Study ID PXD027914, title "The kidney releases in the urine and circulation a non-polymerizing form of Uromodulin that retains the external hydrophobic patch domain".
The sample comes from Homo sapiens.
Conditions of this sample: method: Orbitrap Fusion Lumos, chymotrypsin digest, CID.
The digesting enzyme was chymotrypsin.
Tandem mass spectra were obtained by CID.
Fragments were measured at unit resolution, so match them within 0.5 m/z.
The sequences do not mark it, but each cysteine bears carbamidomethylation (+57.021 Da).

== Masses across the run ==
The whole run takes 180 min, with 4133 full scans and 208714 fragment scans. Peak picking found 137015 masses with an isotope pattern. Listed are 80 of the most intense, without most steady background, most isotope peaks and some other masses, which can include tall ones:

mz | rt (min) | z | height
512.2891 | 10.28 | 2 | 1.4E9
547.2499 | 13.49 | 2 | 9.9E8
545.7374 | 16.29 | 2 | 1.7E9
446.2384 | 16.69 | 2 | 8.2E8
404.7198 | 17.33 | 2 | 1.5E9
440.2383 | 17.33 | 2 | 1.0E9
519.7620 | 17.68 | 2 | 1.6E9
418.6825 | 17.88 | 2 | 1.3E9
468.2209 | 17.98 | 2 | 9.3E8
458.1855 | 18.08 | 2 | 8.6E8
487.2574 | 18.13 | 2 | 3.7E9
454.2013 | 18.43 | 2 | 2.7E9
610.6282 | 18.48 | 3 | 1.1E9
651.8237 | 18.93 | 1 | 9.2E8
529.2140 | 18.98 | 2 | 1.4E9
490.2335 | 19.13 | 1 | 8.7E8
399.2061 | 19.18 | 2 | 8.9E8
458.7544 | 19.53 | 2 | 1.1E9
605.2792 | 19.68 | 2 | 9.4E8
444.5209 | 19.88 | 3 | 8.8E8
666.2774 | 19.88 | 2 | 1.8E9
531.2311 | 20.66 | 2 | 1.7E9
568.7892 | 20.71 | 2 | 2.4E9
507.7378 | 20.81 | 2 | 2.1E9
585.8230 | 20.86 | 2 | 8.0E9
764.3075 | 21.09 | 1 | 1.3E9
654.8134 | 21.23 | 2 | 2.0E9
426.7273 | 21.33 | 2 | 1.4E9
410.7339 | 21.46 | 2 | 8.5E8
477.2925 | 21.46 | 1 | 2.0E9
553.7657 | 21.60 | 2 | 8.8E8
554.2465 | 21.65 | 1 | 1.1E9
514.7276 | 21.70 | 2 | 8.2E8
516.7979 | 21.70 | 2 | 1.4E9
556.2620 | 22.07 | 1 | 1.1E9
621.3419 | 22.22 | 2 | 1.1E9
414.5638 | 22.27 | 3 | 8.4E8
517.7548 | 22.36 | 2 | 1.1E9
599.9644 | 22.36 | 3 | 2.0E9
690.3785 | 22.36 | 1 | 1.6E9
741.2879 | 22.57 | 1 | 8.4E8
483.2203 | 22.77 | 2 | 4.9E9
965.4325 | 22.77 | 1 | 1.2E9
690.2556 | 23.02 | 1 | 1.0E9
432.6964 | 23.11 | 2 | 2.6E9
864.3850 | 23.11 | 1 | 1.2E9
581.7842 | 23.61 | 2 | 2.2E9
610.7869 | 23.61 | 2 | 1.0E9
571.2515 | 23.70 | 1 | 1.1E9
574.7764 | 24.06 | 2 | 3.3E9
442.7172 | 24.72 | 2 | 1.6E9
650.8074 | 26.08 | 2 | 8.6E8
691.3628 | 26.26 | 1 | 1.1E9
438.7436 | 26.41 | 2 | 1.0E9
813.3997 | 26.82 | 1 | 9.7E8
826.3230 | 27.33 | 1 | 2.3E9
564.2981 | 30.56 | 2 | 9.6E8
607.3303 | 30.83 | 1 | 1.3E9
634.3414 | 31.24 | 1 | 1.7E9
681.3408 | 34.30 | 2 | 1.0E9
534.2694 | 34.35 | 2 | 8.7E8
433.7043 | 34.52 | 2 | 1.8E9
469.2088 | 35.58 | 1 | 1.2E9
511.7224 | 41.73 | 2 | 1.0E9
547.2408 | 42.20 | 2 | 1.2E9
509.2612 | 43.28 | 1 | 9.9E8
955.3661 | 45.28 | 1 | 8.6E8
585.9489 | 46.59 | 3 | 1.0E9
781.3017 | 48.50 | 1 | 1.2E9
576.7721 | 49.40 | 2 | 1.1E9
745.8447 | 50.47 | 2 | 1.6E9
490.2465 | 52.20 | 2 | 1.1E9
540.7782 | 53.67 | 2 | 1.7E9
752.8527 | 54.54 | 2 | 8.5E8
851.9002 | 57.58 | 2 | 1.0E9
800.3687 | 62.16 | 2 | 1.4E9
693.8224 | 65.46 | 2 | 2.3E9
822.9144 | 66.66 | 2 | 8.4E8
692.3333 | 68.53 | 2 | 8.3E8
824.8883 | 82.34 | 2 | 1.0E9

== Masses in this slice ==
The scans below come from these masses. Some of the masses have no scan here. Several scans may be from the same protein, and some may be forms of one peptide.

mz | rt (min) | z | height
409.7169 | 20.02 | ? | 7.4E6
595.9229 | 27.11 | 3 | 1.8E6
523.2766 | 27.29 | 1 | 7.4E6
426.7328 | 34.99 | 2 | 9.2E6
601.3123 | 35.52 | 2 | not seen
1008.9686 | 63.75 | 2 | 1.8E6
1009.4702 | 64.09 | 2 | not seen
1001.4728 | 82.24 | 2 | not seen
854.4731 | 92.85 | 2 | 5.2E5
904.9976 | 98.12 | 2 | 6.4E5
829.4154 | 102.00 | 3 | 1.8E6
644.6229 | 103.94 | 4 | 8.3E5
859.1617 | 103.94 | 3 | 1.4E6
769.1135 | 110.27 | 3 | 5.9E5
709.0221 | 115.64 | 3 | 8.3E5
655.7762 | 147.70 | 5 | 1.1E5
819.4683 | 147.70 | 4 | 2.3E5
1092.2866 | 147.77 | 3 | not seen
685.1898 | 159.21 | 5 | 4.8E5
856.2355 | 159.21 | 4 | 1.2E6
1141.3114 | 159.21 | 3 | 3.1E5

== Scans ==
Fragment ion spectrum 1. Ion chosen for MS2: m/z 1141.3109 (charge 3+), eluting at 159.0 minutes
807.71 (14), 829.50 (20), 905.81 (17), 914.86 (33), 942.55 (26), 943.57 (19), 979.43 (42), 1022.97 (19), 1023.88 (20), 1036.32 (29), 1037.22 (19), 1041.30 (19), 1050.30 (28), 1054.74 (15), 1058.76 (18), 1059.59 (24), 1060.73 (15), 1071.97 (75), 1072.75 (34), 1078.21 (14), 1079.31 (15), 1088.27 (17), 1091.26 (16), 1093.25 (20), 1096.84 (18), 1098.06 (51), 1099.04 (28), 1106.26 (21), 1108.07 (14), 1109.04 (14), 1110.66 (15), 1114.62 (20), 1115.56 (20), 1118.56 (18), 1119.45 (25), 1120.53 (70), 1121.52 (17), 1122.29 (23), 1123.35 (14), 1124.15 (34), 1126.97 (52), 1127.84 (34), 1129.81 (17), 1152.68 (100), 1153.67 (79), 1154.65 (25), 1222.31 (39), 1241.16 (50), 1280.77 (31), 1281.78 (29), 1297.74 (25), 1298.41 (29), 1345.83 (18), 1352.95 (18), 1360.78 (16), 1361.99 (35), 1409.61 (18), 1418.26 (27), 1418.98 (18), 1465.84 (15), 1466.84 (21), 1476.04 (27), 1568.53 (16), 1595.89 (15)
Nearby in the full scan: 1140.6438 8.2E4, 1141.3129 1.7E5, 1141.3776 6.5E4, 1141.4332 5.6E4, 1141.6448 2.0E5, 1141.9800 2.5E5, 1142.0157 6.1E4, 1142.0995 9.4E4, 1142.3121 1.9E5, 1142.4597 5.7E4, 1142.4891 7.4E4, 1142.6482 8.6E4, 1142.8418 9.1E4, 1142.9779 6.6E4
Assigned peaks: {"y7": 829.50, "y8 +L": 942.55, "y10 +PI": 1152.68, "y11 +Q": 1280.77, "y13 +NA": 1465.84, "b14²⁺": 807.71, "b16²⁺ +TI": 914.86, "b17²⁺ +E": 979.43, "b18²⁺ +N": 1036.32, "b19²⁺ +A": 1071.97, "b22²⁺ +QPI": 1241.16, "b29³⁺": 1098.06, "b14-H2O": 1595.89, "y8+i": 943.57, "y10+i": 1153.67, "y11+i": 1281.78}
Best match: FKTIEDLRNKIIAATIENAQPILQIDNARL
Chance of being right: 0.90
Next best: none
Source protein: Keratin, type I cytoskeletal 16 (KRT16, P08779) (or a close relative), a common contaminant

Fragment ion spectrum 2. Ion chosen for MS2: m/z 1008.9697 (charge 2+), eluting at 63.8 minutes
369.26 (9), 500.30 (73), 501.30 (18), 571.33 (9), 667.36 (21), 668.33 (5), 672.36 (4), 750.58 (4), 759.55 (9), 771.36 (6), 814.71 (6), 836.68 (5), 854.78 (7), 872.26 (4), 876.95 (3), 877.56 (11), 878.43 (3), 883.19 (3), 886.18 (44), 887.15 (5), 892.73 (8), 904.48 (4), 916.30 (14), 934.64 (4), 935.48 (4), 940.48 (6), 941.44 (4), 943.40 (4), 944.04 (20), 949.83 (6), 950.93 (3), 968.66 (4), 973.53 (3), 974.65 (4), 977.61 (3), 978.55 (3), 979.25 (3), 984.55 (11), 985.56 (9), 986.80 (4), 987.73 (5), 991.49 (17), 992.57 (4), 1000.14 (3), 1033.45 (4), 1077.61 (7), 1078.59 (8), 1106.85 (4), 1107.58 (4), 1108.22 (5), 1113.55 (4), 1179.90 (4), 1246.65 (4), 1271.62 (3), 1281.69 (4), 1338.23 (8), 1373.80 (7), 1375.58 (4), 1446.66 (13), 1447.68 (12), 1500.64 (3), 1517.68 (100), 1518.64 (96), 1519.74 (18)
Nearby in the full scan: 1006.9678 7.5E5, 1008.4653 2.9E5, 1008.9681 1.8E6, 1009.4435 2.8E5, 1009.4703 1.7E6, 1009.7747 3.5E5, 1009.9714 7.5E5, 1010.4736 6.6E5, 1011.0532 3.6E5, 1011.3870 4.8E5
Assigned peaks: {"y6": 571.33, "y9 +M[Oxidation]DA": 904.48, "y10 +E": 1033.45, "y12 +NV": 1246.65, "y15 +GDV": 1517.68, "b7": 672.36, "b8 +V": 771.36, "b10 +NV": 984.55, "b11 +E": 1113.55, "b13 +M[Oxidation]D": 1375.58, "b14 +A": 1446.66, "b15²⁺ +A": 759.55, "b18²⁺ +PGV": 886.18, "y5 or b5": 500.30, "precursor-H2O²⁺": 1000.14, "b10+i": 985.56, "b14+i": 1447.68, "y15+i": 1518.64}
Best match: RGQTGGDVNVEM[Oxidation]DAAPGVDL
Chance of being right: 0.99
Next best: none
Source protein: Keratin, type I cytoskeletal 16 (KRT16, P08779) (or a close relative), a common contaminant

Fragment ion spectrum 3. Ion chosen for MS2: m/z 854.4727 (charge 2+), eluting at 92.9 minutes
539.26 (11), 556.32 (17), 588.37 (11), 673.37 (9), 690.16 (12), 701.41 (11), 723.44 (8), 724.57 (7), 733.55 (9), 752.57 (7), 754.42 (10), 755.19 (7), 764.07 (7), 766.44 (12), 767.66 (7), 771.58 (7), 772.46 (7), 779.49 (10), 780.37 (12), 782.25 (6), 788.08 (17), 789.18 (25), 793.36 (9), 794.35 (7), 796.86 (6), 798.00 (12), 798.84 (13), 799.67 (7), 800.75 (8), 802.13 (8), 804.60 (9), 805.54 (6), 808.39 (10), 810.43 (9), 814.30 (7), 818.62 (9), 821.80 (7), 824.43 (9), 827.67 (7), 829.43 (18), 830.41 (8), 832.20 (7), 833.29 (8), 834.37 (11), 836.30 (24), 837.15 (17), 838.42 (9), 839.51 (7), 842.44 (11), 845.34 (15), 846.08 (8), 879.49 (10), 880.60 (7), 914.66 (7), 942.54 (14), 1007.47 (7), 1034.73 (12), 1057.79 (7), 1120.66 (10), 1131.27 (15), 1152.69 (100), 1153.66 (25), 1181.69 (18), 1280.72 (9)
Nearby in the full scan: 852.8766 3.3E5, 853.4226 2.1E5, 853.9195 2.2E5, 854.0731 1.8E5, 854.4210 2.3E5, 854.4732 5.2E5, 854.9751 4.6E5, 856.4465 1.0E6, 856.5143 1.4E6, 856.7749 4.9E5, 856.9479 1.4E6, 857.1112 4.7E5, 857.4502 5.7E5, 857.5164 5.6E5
Compared with scan 1, the neutral mass is about 1713.98 Da lighter. The peaks in common include scan 1's y7, y8, y10 and y11.
Assigned peaks: {"y5": 588.37, "y6 +I": 701.41, "y7 +Q": 829.43, "y8 +L": 942.54, "y10 +PI": 1152.69, "y11 +Q": 1280.72, "y13²⁺ +NA": 733.55, "y14²⁺ +E": 798.00, "b5": 556.32, "b7 +PI": 766.44, "b8 +L": 879.49, "b9 +Q": 1007.47, "b10 +I": 1120.66, "b5-NH3": 539.26, "precursor-H2O²⁺": 845.34, "y7+i": 830.41, "b8+i": 880.60, "y10+i": 1153.66}
Best match: IENAQPILQIDNARL
Chance of being right: 0.99
Next best: none
Source protein: Keratin, type I cytoskeletal 16 (KRT16, P08779) (or a close relative), a common contaminant

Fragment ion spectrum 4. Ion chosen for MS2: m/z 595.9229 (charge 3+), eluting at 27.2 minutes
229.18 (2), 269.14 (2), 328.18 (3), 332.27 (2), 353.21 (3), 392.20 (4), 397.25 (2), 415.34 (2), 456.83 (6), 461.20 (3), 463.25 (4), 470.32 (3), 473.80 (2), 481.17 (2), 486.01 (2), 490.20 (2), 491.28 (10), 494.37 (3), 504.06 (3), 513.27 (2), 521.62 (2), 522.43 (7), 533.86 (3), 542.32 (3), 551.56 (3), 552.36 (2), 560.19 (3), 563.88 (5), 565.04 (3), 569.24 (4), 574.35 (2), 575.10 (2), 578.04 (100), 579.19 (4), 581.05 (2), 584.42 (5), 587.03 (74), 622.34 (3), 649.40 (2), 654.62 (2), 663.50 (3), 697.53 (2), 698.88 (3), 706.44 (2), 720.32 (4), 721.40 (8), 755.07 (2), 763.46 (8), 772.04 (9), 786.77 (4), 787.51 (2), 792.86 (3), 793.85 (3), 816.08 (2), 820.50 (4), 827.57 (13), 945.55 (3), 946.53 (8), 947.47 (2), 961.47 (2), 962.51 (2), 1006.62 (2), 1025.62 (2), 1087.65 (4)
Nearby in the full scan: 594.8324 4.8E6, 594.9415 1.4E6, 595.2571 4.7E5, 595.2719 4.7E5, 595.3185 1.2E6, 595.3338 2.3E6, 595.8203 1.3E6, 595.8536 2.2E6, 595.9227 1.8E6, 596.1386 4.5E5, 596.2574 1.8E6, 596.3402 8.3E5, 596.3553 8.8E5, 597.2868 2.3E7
Assigned peaks: {"y4": 461.20, "y6 +QM": 720.32, "y12²⁺": 772.04, "b8²⁺": 533.86, "b10²⁺ +QM": 663.50, "b11²⁺ +A": 698.88, "y5-H2O": 574.35, "b13²⁺ or y13-H2O²⁺": 827.57}
Best match: NEMRDQYEQMAEKN
Chance of being right: 0.90
Next best: none
Source protein: Keratin, type I cytoskeletal 16 (KRT16, P08779) (or a close relative), a common contaminant

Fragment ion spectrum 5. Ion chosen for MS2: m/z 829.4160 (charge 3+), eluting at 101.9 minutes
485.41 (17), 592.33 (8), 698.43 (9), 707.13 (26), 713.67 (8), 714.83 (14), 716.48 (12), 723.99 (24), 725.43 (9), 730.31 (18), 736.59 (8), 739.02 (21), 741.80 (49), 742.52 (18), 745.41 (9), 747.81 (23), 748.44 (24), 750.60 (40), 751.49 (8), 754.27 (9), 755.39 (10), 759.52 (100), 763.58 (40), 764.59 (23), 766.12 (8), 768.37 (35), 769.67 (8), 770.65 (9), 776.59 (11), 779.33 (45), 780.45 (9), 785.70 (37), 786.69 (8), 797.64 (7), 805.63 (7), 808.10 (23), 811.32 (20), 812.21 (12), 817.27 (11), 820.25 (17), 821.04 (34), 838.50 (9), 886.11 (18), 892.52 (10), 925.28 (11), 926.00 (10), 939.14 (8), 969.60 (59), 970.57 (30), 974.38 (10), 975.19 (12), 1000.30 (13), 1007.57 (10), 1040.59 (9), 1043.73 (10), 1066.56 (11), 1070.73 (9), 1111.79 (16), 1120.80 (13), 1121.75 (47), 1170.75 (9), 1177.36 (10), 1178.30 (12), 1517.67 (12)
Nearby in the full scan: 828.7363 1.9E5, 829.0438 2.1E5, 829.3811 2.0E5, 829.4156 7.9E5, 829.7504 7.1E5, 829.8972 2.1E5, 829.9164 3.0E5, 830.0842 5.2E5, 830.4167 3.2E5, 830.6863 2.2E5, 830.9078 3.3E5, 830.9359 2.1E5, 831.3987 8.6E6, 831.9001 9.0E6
Against scan 2, the neutral mass is about 469.30 Da heavier. The peaks in common include that scan's b15²⁺ and b18²⁺. Shifted by that mass: scan 2's y6 to 1040.59 (y10 here).
Assigned peaks: {"y6": 716.48, "y9 +PGV": 969.60, "y9²⁺": 485.41, "y10 +A": 1040.59, "y11 +A": 1111.79, "b14²⁺": 723.99, "b15 +A": 1517.67, "b15²⁺": 759.52, "b16²⁺ +P": 808.10, "b18²⁺ +GV": 886.11, "b20²⁺ +DL": 1000.30, "b21²⁺ +S": 1043.73, "b22²⁺ +R": 1121.75, "b23²⁺ +I": 1178.30, "b23³⁺": 785.70, "y6-H2O": 698.43, "y7-H2O": 797.64, "b8-NH3": 754.27, "b14-H2O²⁺": 714.83, "b15-H2O²⁺": 750.60, "y9+i": 970.57}
Best match: RGQTGGDVNVEM[Oxidation]DAAPGVDLSRIL
Chance of being right: 0.90
Next best: none
Source protein: Keratin, type I cytoskeletal 16 (KRT16, P08779) (or a close relative), a common contaminant

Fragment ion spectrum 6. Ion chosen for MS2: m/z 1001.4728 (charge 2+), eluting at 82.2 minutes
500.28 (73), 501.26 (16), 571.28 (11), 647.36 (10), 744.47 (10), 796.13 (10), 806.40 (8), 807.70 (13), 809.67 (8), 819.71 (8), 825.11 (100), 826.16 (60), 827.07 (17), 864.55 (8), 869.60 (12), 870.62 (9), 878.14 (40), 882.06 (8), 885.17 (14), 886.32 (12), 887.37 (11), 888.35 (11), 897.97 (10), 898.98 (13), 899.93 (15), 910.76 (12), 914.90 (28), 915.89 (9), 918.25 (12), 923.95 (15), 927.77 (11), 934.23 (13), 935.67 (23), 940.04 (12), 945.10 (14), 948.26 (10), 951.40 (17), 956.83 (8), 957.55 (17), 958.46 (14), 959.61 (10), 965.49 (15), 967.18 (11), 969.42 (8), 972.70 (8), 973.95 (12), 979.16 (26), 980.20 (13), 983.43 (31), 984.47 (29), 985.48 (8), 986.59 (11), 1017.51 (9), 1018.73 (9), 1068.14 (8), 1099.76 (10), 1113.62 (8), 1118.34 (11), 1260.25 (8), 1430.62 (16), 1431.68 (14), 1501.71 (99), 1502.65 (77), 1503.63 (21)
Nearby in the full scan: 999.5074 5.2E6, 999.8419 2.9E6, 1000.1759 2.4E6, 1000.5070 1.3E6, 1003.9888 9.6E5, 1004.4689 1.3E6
Assigned peaks: {"y6": 571.28, "y9 +MDA": 888.35, "y10 +E": 1017.51, "y15": 1501.71, "b11": 1113.62, "b14 +MDA": 1430.62, "b18²⁺": 878.14, "y5 or b5": 500.28, "b14+i": 1431.68, "y15+i": 1502.65}
Best match: RGQTGGDVNVEMDAAPGVDL with an M+1 precursor
Chance of being right: 0.90
Next best: none
Source protein: Keratin, type I cytoskeletal 16 (KRT16, P08779) (or a close relative), a common contaminant

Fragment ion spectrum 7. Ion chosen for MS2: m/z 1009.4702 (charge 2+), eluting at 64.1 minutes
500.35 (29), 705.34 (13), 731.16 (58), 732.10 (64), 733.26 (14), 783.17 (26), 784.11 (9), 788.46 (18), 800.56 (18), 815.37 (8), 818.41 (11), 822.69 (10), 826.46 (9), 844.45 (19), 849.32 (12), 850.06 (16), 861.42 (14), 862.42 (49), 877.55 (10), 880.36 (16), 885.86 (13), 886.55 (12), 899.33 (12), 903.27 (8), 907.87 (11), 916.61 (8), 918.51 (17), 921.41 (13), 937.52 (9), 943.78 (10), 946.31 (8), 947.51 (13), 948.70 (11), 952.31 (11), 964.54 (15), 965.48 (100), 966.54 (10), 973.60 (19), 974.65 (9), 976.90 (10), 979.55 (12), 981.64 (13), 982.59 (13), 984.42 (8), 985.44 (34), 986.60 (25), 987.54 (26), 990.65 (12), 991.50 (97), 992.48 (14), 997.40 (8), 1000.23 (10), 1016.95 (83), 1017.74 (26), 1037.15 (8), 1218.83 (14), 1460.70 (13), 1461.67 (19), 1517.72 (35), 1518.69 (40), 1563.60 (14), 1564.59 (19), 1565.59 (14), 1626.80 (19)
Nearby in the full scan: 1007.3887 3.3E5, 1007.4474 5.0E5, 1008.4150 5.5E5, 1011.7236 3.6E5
Assigned peaks: none
Best match: no peptide assigned

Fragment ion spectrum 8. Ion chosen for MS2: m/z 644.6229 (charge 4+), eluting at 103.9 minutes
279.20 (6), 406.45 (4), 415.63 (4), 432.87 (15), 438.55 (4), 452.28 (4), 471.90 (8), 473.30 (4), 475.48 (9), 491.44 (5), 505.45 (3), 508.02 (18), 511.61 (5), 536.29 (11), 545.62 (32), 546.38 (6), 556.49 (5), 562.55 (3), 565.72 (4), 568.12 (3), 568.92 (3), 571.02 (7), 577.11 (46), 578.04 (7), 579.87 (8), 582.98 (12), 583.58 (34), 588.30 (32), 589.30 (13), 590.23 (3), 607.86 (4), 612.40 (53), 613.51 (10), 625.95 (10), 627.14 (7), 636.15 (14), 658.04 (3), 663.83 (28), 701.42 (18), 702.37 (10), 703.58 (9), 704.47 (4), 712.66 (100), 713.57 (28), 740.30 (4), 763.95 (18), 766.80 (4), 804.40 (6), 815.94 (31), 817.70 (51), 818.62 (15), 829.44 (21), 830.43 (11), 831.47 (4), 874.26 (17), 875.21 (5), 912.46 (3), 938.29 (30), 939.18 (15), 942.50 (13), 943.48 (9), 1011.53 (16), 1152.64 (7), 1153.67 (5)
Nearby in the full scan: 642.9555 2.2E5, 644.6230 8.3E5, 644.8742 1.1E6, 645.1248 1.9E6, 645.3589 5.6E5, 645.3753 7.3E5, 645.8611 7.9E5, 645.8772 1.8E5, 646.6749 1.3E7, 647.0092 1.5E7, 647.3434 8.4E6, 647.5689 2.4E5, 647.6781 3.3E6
Relative to scan 1, this peptide measures about 846.45 Da lighter. The peaks in common include scan 1's y7, y8 and y10. Moved by the same mass, divided by the ion's charge: that scan's b16²⁺ to 491.44 (b9²⁺ here), b22²⁺ to 817.70 (b15²⁺ here), b29³⁺ to 815.94 (b22³⁺ here).
Assigned peaks: {"y4": 473.30, "y5 +D": 588.30, "y6 +I": 701.42, "y7 +Q": 829.44, "y8 +L": 942.50, "y8²⁺": 471.90, "y10 +PI": 1152.64, "b9²⁺": 491.44, "b12³⁺ +ENA": 432.87, "b13²⁺ +Q": 712.66, "b13³⁺": 475.48, "b15²⁺ +PI": 817.70, "b15³⁺": 545.62, "b16²⁺ +L": 874.26, "b17²⁺ +Q": 938.29, "b17³⁺": 625.95, "b22³⁺": 815.94, "y5+i": 589.30, "y6+i": 702.37, "y7+i": 830.43, "y8+i": 943.48, "y10+i": 1153.67}
Best match: RNKIIAATIENAQPILQIDNARL
Chance of being right: 0.99
Next best: none
Source protein: Keratin, type I cytoskeletal 16 (KRT16, P08779) (or a close relative), a common contaminant

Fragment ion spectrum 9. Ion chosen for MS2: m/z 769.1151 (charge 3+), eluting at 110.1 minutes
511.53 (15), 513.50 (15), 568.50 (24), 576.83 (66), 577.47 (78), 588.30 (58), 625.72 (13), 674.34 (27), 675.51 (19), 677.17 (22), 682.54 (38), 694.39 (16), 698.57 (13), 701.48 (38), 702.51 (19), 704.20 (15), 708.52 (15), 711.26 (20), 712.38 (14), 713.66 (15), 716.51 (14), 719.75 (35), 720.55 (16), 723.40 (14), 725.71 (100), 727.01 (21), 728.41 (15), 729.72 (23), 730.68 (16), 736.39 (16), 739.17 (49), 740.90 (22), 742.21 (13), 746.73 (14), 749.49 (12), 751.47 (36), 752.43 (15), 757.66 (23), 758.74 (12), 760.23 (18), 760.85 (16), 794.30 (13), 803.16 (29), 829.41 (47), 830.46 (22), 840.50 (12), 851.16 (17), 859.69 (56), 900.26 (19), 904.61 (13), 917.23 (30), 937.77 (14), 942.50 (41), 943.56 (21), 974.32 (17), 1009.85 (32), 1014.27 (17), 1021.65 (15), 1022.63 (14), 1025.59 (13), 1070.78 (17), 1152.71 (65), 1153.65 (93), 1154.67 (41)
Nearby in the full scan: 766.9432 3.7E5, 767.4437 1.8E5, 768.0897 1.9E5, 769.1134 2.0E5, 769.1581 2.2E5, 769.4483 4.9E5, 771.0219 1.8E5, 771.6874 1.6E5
Against scan 8, the neutral mass is about 270.14 Da lighter. Recurring here: scan 8's y5, y6, y7, y8 and y10. Moved by the same mass, divided by the ion's charge: scan 8's b13²⁺ to 577.47 (b11²⁺ here), b15²⁺ to 682.54 (b13²⁺ here), b16²⁺ to 739.17 (b14²⁺ here), b17²⁺ to 803.16 (b15²⁺ here), b22³⁺ to 725.71 (b20³⁺ here).
Assigned peaks: {"y5": 588.30, "y6 +I": 701.48, "y7 +Q": 829.41, "y8 +L": 942.50, "y10 +PI": 1152.71, "y10²⁺": 576.83, "b8": 840.50, "b10 +NA": 1025.59, "b10²⁺": 513.50, "b11 +Q": 1153.65, "b11²⁺": 577.47, "b13²⁺ +PI": 682.54, "b14²⁺ +L": 739.17, "b15²⁺ +Q": 803.16, "b16²⁺ +I": 859.69, "b17²⁺ +D": 917.23, "b18²⁺ +N": 974.32, "b19²⁺ +A": 1009.85, "b20³⁺ +R": 725.71, "y6+i": 702.51, "y7+i": 830.46, "y8+i": 943.56, "b11+i": 1154.67}
Best match: KIIAATIENAQPILQIDNARL
Chance of being right: 0.99
Next best: none
Source protein: Keratin, type I cytoskeletal 16 (KRT16, P08779) (or a close relative), a common contaminant

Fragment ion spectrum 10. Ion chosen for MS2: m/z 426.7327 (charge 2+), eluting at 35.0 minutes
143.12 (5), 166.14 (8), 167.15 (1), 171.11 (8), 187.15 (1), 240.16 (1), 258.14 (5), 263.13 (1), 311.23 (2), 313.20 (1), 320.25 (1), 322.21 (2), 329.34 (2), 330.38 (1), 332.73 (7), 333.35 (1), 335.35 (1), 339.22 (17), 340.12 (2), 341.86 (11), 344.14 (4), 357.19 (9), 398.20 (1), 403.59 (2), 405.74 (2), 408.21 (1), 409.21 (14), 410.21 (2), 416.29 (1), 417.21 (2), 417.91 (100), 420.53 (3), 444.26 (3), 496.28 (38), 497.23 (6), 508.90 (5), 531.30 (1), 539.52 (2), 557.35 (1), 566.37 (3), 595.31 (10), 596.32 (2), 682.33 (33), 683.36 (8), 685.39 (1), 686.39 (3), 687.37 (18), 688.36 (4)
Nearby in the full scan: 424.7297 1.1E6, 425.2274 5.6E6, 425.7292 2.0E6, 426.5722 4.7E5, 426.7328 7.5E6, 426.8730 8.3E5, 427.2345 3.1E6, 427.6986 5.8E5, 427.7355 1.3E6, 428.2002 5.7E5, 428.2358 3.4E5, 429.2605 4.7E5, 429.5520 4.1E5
Assigned peaks: {"y1 +F": 166.14, "y2 +R": 322.21, "y3 +S": 409.21, "y4 +S": 496.28, "y5 +V": 595.31, "y6 +S": 682.33, "y6²⁺": 341.86, "b2 +GL": 171.11, "b3 +S": 258.14, "b4 +V": 357.19, "b5 +S": 444.26, "b7 +SR": 687.37, "b4-H2O": 339.22, "a2": 143.12, "precursor-H2O²⁺": 417.91, "y3+i": 410.21, "y4+i": 497.23, "y5+i": 596.32, "y6+i": 683.36, "b7+i": 688.36}
Best match: GLSVSSRF
Chance of being right: 0.99
Next best: none
Source protein: Keratin, type I cytoskeletal 16 (KRT16, P08779) (or a close relative), a common contaminant

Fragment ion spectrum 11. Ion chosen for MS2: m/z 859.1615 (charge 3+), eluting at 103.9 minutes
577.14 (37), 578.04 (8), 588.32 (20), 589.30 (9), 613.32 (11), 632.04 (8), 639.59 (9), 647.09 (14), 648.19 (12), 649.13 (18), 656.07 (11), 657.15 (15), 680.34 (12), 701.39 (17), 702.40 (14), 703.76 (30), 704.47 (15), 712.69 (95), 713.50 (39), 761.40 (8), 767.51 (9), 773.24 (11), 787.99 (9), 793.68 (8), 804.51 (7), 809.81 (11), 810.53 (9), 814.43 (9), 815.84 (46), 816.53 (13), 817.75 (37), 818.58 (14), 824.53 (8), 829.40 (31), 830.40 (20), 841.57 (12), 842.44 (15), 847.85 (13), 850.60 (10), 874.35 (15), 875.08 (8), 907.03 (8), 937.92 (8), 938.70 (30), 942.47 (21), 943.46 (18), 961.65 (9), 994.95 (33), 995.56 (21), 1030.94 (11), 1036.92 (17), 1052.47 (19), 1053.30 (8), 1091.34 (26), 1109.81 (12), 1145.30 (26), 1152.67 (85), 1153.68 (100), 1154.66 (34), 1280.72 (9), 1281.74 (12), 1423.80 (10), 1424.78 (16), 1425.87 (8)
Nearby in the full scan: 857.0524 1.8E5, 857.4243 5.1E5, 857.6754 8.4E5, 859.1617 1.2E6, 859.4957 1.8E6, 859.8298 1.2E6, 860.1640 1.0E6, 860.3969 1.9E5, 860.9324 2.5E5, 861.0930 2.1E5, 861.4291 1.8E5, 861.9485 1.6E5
The same neutral mass as scan 8, at another charge and at about the same time. The peaks in common include scan 8's b15²⁺, b16²⁺, b22³⁺, y5, y6, y7, y8 and y10.
Assigned peaks: {"y5": 588.32, "y6 +I": 701.39, "y7 +Q": 829.40, "y8 +L": 942.47, "y10 +PI": 1152.67, "y11 +Q": 1280.72, "b7": 767.51, "b11²⁺": 613.32, "b13 +AQ": 1423.80, "b13²⁺": 712.69, "b14²⁺ +P": 761.40, "b15²⁺ +I": 817.75, "b16²⁺ +L": 874.35, "b18²⁺ +QI": 994.95, "b22³⁺": 815.84, "y11-H2O²⁺": 632.04, "b8-H2O": 850.60, "b12-H2O²⁺": 639.59, "y5+i": 589.30, "y7+i": 830.40}
Best match: RNKIIAATIENAQPILQIDNARL
Chance of being right: 0.90
Next best: none
Source protein: Keratin, type I cytoskeletal 16 (KRT16, P08779) (or a close relative), a common contaminant

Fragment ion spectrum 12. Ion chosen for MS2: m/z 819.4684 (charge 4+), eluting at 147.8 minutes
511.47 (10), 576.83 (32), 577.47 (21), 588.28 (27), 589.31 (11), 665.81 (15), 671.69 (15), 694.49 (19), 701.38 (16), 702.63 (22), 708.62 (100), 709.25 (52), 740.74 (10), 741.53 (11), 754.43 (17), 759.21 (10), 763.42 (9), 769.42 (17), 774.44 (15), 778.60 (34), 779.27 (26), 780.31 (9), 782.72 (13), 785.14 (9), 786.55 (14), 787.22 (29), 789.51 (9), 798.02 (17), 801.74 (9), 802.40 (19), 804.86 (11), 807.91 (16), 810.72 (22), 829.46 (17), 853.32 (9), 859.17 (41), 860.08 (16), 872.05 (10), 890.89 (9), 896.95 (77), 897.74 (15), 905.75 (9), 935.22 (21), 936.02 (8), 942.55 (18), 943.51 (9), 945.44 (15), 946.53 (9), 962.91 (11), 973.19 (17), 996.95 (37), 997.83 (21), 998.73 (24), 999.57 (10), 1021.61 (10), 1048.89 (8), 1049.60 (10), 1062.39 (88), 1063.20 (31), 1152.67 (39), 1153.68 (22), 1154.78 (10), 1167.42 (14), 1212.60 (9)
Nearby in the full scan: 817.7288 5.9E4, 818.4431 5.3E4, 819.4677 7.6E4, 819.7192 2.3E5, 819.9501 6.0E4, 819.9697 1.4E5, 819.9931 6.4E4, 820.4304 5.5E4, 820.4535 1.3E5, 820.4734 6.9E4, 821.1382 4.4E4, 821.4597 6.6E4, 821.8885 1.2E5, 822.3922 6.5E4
Against scan 1, the neutral mass is about 147.07 Da lighter. Recurring here: that scan's y7, y8 and y10. Shifted by that mass, divided by the ion's charge: that scan's b17²⁺ to 905.75 (b16²⁺ here), b22²⁺ to 1167.42 (b21²⁺ here).
Assigned peaks: {"y5": 588.28, "y6 +I": 701.38, "y7 +Q": 829.46, "y8 +L": 942.55, "y10 +PI": 1152.67, "y10²⁺": 576.83, "y14²⁺": 798.02, "b16²⁺": 905.75, "b19²⁺ +NAQ": 1062.39, "b19³⁺": 708.62, "b21²⁺ +PI": 1167.42, "b21³⁺": 778.60, "b27³⁺": 996.95, "b23³⁺ or y23³⁺": 859.17, "y5+i": 589.31, "y8+i": 943.51, "y10+i": 1153.68}
Best match: KTIEDLRNKIIAATIENAQPILQIDNARL
Chance of being right: 0.99
Next best: none
Source protein: Keratin, type I cytoskeletal 16 (KRT16, P08779) (or a close relative), a common contaminant

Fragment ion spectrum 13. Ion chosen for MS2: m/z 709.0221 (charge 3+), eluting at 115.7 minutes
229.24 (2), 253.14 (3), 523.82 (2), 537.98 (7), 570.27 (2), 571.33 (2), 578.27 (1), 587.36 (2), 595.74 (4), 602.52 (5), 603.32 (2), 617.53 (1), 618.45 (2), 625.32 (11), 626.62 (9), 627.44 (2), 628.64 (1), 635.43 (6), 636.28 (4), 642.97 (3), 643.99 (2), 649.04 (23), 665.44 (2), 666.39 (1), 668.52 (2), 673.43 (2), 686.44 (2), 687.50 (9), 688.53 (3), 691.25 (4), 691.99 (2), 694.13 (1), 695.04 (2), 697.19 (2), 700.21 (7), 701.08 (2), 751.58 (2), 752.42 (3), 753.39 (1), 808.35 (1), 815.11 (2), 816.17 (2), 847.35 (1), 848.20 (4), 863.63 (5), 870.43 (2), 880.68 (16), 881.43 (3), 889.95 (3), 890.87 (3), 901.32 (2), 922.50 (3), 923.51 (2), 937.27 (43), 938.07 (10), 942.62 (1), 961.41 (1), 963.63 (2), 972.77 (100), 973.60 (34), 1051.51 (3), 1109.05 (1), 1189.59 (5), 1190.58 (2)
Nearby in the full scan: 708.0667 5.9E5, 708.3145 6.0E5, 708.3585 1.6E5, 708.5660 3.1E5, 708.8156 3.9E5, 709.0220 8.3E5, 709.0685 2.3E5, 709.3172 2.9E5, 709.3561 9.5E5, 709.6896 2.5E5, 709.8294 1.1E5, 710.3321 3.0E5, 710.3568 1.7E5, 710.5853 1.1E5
Assigned peaks: {"y2 +AY": 253.14, "y6": 752.42, "y8 +GL": 922.50, "y9 +E": 1051.51, "b6": 686.44, "b9²⁺ +M[Oxidation]QI": 537.98, "b10²⁺ +E": 602.52, "b12²⁺ +GL": 687.50, "b13²⁺ +K": 751.58, "b15²⁺ +EE": 880.68, "b16²⁺ +L": 937.27, "b16³⁺": 625.32, "b17²⁺ +A": 972.77, "b17³⁺": 649.04, "y15-H2O²⁺": 889.95, "y6+i": 753.39, "y8+i": 923.51}
Best match: ARTDLEM[Oxidation]QIEGLKEELAY
Chance of being right: 0.99
Next best: none
Source protein: Keratin, type I cytoskeletal 16 (KRT16, P08779) (or a close relative), a common contaminant

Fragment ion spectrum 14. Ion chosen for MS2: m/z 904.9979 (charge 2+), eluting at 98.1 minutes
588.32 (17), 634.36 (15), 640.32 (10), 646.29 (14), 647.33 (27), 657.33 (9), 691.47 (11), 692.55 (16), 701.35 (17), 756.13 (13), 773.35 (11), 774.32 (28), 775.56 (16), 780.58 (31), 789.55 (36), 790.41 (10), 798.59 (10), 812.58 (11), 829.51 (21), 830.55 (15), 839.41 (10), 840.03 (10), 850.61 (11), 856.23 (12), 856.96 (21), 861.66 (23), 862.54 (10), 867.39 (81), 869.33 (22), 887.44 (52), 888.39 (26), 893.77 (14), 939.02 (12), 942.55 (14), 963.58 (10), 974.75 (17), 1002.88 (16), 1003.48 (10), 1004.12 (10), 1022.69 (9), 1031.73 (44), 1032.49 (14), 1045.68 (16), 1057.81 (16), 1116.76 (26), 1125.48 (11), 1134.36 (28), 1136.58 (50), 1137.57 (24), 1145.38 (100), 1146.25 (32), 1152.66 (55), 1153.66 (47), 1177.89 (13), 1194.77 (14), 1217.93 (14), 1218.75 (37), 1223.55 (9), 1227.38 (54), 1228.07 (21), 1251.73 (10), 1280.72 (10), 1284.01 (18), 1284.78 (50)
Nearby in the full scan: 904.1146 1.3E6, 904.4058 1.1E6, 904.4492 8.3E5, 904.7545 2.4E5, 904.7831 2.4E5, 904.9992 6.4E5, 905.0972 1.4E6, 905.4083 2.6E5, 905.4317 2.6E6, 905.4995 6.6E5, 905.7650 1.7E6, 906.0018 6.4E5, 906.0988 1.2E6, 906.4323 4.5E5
Against scan 3, this peptide measures about 101.05 Da heavier. Recurring here: that scan's y5, y6, y7, y8, y10 and y11. Moved by the same mass: that scan's b5 to 657.33 (b6 here), b7 to 867.39 (b8 here).
Assigned peaks: {"y5": 588.32, "y6 +I": 701.35, "y7 +Q": 829.51, "y8 +L": 942.55, "y10 +PI": 1152.66, "y11 +Q": 1280.72, "b6": 657.33, "b8 +PI": 867.39, "b6-NH3": 640.32, "b9-NH3": 963.58, "y10+i": 1153.66}
Best match: TIENAQPILQIDNARL
Chance of being right: 0.90
Next best: none
Source protein: Keratin, type I cytoskeletal 16 (KRT16, P08779) (or a close relative), a common contaminant

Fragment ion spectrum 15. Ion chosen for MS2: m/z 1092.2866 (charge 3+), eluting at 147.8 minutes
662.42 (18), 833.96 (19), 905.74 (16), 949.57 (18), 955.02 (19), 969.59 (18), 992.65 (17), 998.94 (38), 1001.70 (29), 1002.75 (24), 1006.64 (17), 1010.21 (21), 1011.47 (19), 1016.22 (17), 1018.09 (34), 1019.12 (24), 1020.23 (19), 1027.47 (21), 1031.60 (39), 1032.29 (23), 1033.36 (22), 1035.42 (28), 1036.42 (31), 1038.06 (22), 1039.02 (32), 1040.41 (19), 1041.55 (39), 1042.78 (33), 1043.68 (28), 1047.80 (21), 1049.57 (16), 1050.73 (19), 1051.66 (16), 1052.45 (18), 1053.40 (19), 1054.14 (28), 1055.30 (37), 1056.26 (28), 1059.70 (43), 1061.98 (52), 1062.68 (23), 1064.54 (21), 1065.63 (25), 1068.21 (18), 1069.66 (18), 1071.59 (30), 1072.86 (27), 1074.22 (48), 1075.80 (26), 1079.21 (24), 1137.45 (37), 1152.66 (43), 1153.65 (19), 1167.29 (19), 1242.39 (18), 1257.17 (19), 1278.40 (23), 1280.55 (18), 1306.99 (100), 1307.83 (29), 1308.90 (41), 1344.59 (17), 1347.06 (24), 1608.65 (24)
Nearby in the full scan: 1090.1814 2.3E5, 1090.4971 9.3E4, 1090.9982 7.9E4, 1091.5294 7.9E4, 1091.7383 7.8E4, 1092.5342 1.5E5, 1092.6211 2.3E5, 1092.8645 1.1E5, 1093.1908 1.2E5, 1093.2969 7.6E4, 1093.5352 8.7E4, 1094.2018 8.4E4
The same neutral mass as scan 12, in a different charge state and at about the same time. Shared peaks include scan 12's b16²⁺, b19²⁺, b21²⁺ and y10.
Assigned peaks: {"y10": 1152.66, "y11 +Q": 1280.55, "y27³⁺": 1016.22, "b16²⁺": 905.74, "b19²⁺ +NAQ": 1061.98, "b21²⁺ +PI": 1167.29, "b24²⁺ or y24²⁺": 1344.59, "y10+i": 1153.65}
Best match: KTIEDLRNKIIAATIENAQPILQIDNARL
Chance of being right: 0.90
Next best: none
Source protein: Keratin, type I cytoskeletal 16 (KRT16, P08779) (or a close relative), a common contaminant

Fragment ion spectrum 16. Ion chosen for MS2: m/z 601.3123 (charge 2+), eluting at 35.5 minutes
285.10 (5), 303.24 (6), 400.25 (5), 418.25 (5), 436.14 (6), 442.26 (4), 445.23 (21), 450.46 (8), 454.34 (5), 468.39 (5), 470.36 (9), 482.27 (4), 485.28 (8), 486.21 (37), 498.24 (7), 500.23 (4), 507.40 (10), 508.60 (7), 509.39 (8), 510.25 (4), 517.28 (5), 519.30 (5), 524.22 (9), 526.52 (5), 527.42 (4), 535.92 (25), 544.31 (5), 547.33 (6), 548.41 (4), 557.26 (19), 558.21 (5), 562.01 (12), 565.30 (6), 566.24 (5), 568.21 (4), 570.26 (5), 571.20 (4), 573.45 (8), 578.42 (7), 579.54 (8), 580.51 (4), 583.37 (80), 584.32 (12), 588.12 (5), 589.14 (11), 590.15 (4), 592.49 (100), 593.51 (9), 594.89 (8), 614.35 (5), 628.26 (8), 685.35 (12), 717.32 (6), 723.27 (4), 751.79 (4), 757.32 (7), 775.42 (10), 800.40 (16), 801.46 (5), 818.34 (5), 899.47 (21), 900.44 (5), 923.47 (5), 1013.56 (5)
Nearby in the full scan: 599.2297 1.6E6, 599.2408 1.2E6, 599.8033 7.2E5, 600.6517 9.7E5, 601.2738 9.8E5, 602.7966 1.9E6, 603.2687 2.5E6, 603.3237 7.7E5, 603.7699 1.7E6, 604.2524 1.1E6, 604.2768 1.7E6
Assigned peaks: {"y3 +NGL": 303.24, "y5 +DV": 517.28, "y7 +EA": 717.32, "b4": 485.28, "b5 +E": 614.35, "b6 +A": 685.35, "b7 +D": 800.40, "b8 +V": 899.47, "b9 +N": 1013.56, "b9²⁺": 507.40, "b10²⁺ +G": 535.92, "y5-NH3": 500.23, "y6-H2O": 570.26, "b4-NH3": 468.39, "precursor-H2O²⁺": 592.49, "b7+i": 801.46}
Best match: RQTVEADVNGL
Chance of being right: 0.99
Next best: none
Source protein: Keratin, type I cytoskeletal 16 (KRT16, P08779) (or a close relative), a common contaminant

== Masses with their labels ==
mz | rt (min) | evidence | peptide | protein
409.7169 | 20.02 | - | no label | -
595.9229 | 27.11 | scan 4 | NEMRDQYEQMAEKN | KRT16 (or a close relative), a contaminant
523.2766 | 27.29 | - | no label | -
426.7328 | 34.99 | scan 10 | GLSVSSRF | KRT16 (or a close relative), a contaminant
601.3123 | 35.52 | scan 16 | RQTVEADVNGL | KRT16 (or a close relative), a contaminant
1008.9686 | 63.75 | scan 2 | RGQTGGDVNVEM[Oxidation]DAAPGVDL | KRT16 (or a close relative), a contaminant
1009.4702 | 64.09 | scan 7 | no label | -
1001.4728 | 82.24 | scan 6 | RGQTGGDVNVEMDAAPGVDL with an M+1 precursor | KRT16 (or a close relative), a contaminant
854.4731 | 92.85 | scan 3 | IENAQPILQIDNARL | KRT16 (or a close relative), a contaminant
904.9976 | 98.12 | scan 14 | TIENAQPILQIDNARL | KRT16 (or a close relative), a contaminant
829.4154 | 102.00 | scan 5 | RGQTGGDVNVEM[Oxidation]DAAPGVDLSRIL | KRT16 (or a close relative), a contaminant
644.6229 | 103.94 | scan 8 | RNKIIAATIENAQPILQIDNARL | KRT16 (or a close relative), a contaminant
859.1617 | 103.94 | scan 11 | RNKIIAATIENAQPILQIDNARL | KRT16 (or a close relative), a contaminant
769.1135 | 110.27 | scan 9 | KIIAATIENAQPILQIDNARL | KRT16 (or a close relative), a contaminant
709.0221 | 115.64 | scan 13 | ARTDLEM[Oxidation]QIEGLKEELAY | KRT16 (or a close relative), a contaminant
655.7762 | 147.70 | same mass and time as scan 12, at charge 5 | KTIEDLRNKIIAATIENAQPILQIDNARL | KRT16 (or a close relative), a contaminant
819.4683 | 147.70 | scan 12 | KTIEDLRNKIIAATIENAQPILQIDNARL | KRT16 (or a close relative), a contaminant
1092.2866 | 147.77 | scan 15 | KTIEDLRNKIIAATIENAQPILQIDNARL | KRT16 (or a close relative), a contaminant
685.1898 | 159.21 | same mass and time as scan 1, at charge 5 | FKTIEDLRNKIIAATIENAQPILQIDNARL | KRT16 (or a close relative), a contaminant
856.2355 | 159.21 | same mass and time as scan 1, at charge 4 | FKTIEDLRNKIIAATIENAQPILQIDNARL | KRT16 (or a close relative), a contaminant
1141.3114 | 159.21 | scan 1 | FKTIEDLRNKIIAATIENAQPILQIDNARL | KRT16 (or a close relative), a contaminant

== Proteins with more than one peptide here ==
- Scans 1, 2, 3, 4, 5, 6, 8, 9, 10, 11, 12, 13, 14, 15 and 16: 12 peptides of Keratin, type I cytoskeletal 16 (KRT16, P08779), a common contaminant. These scans cover residues 49-56, 168-197, 213-223, 233-250 and 263-300 of its 473 residues. 1 of the peptides could also come from a close relative.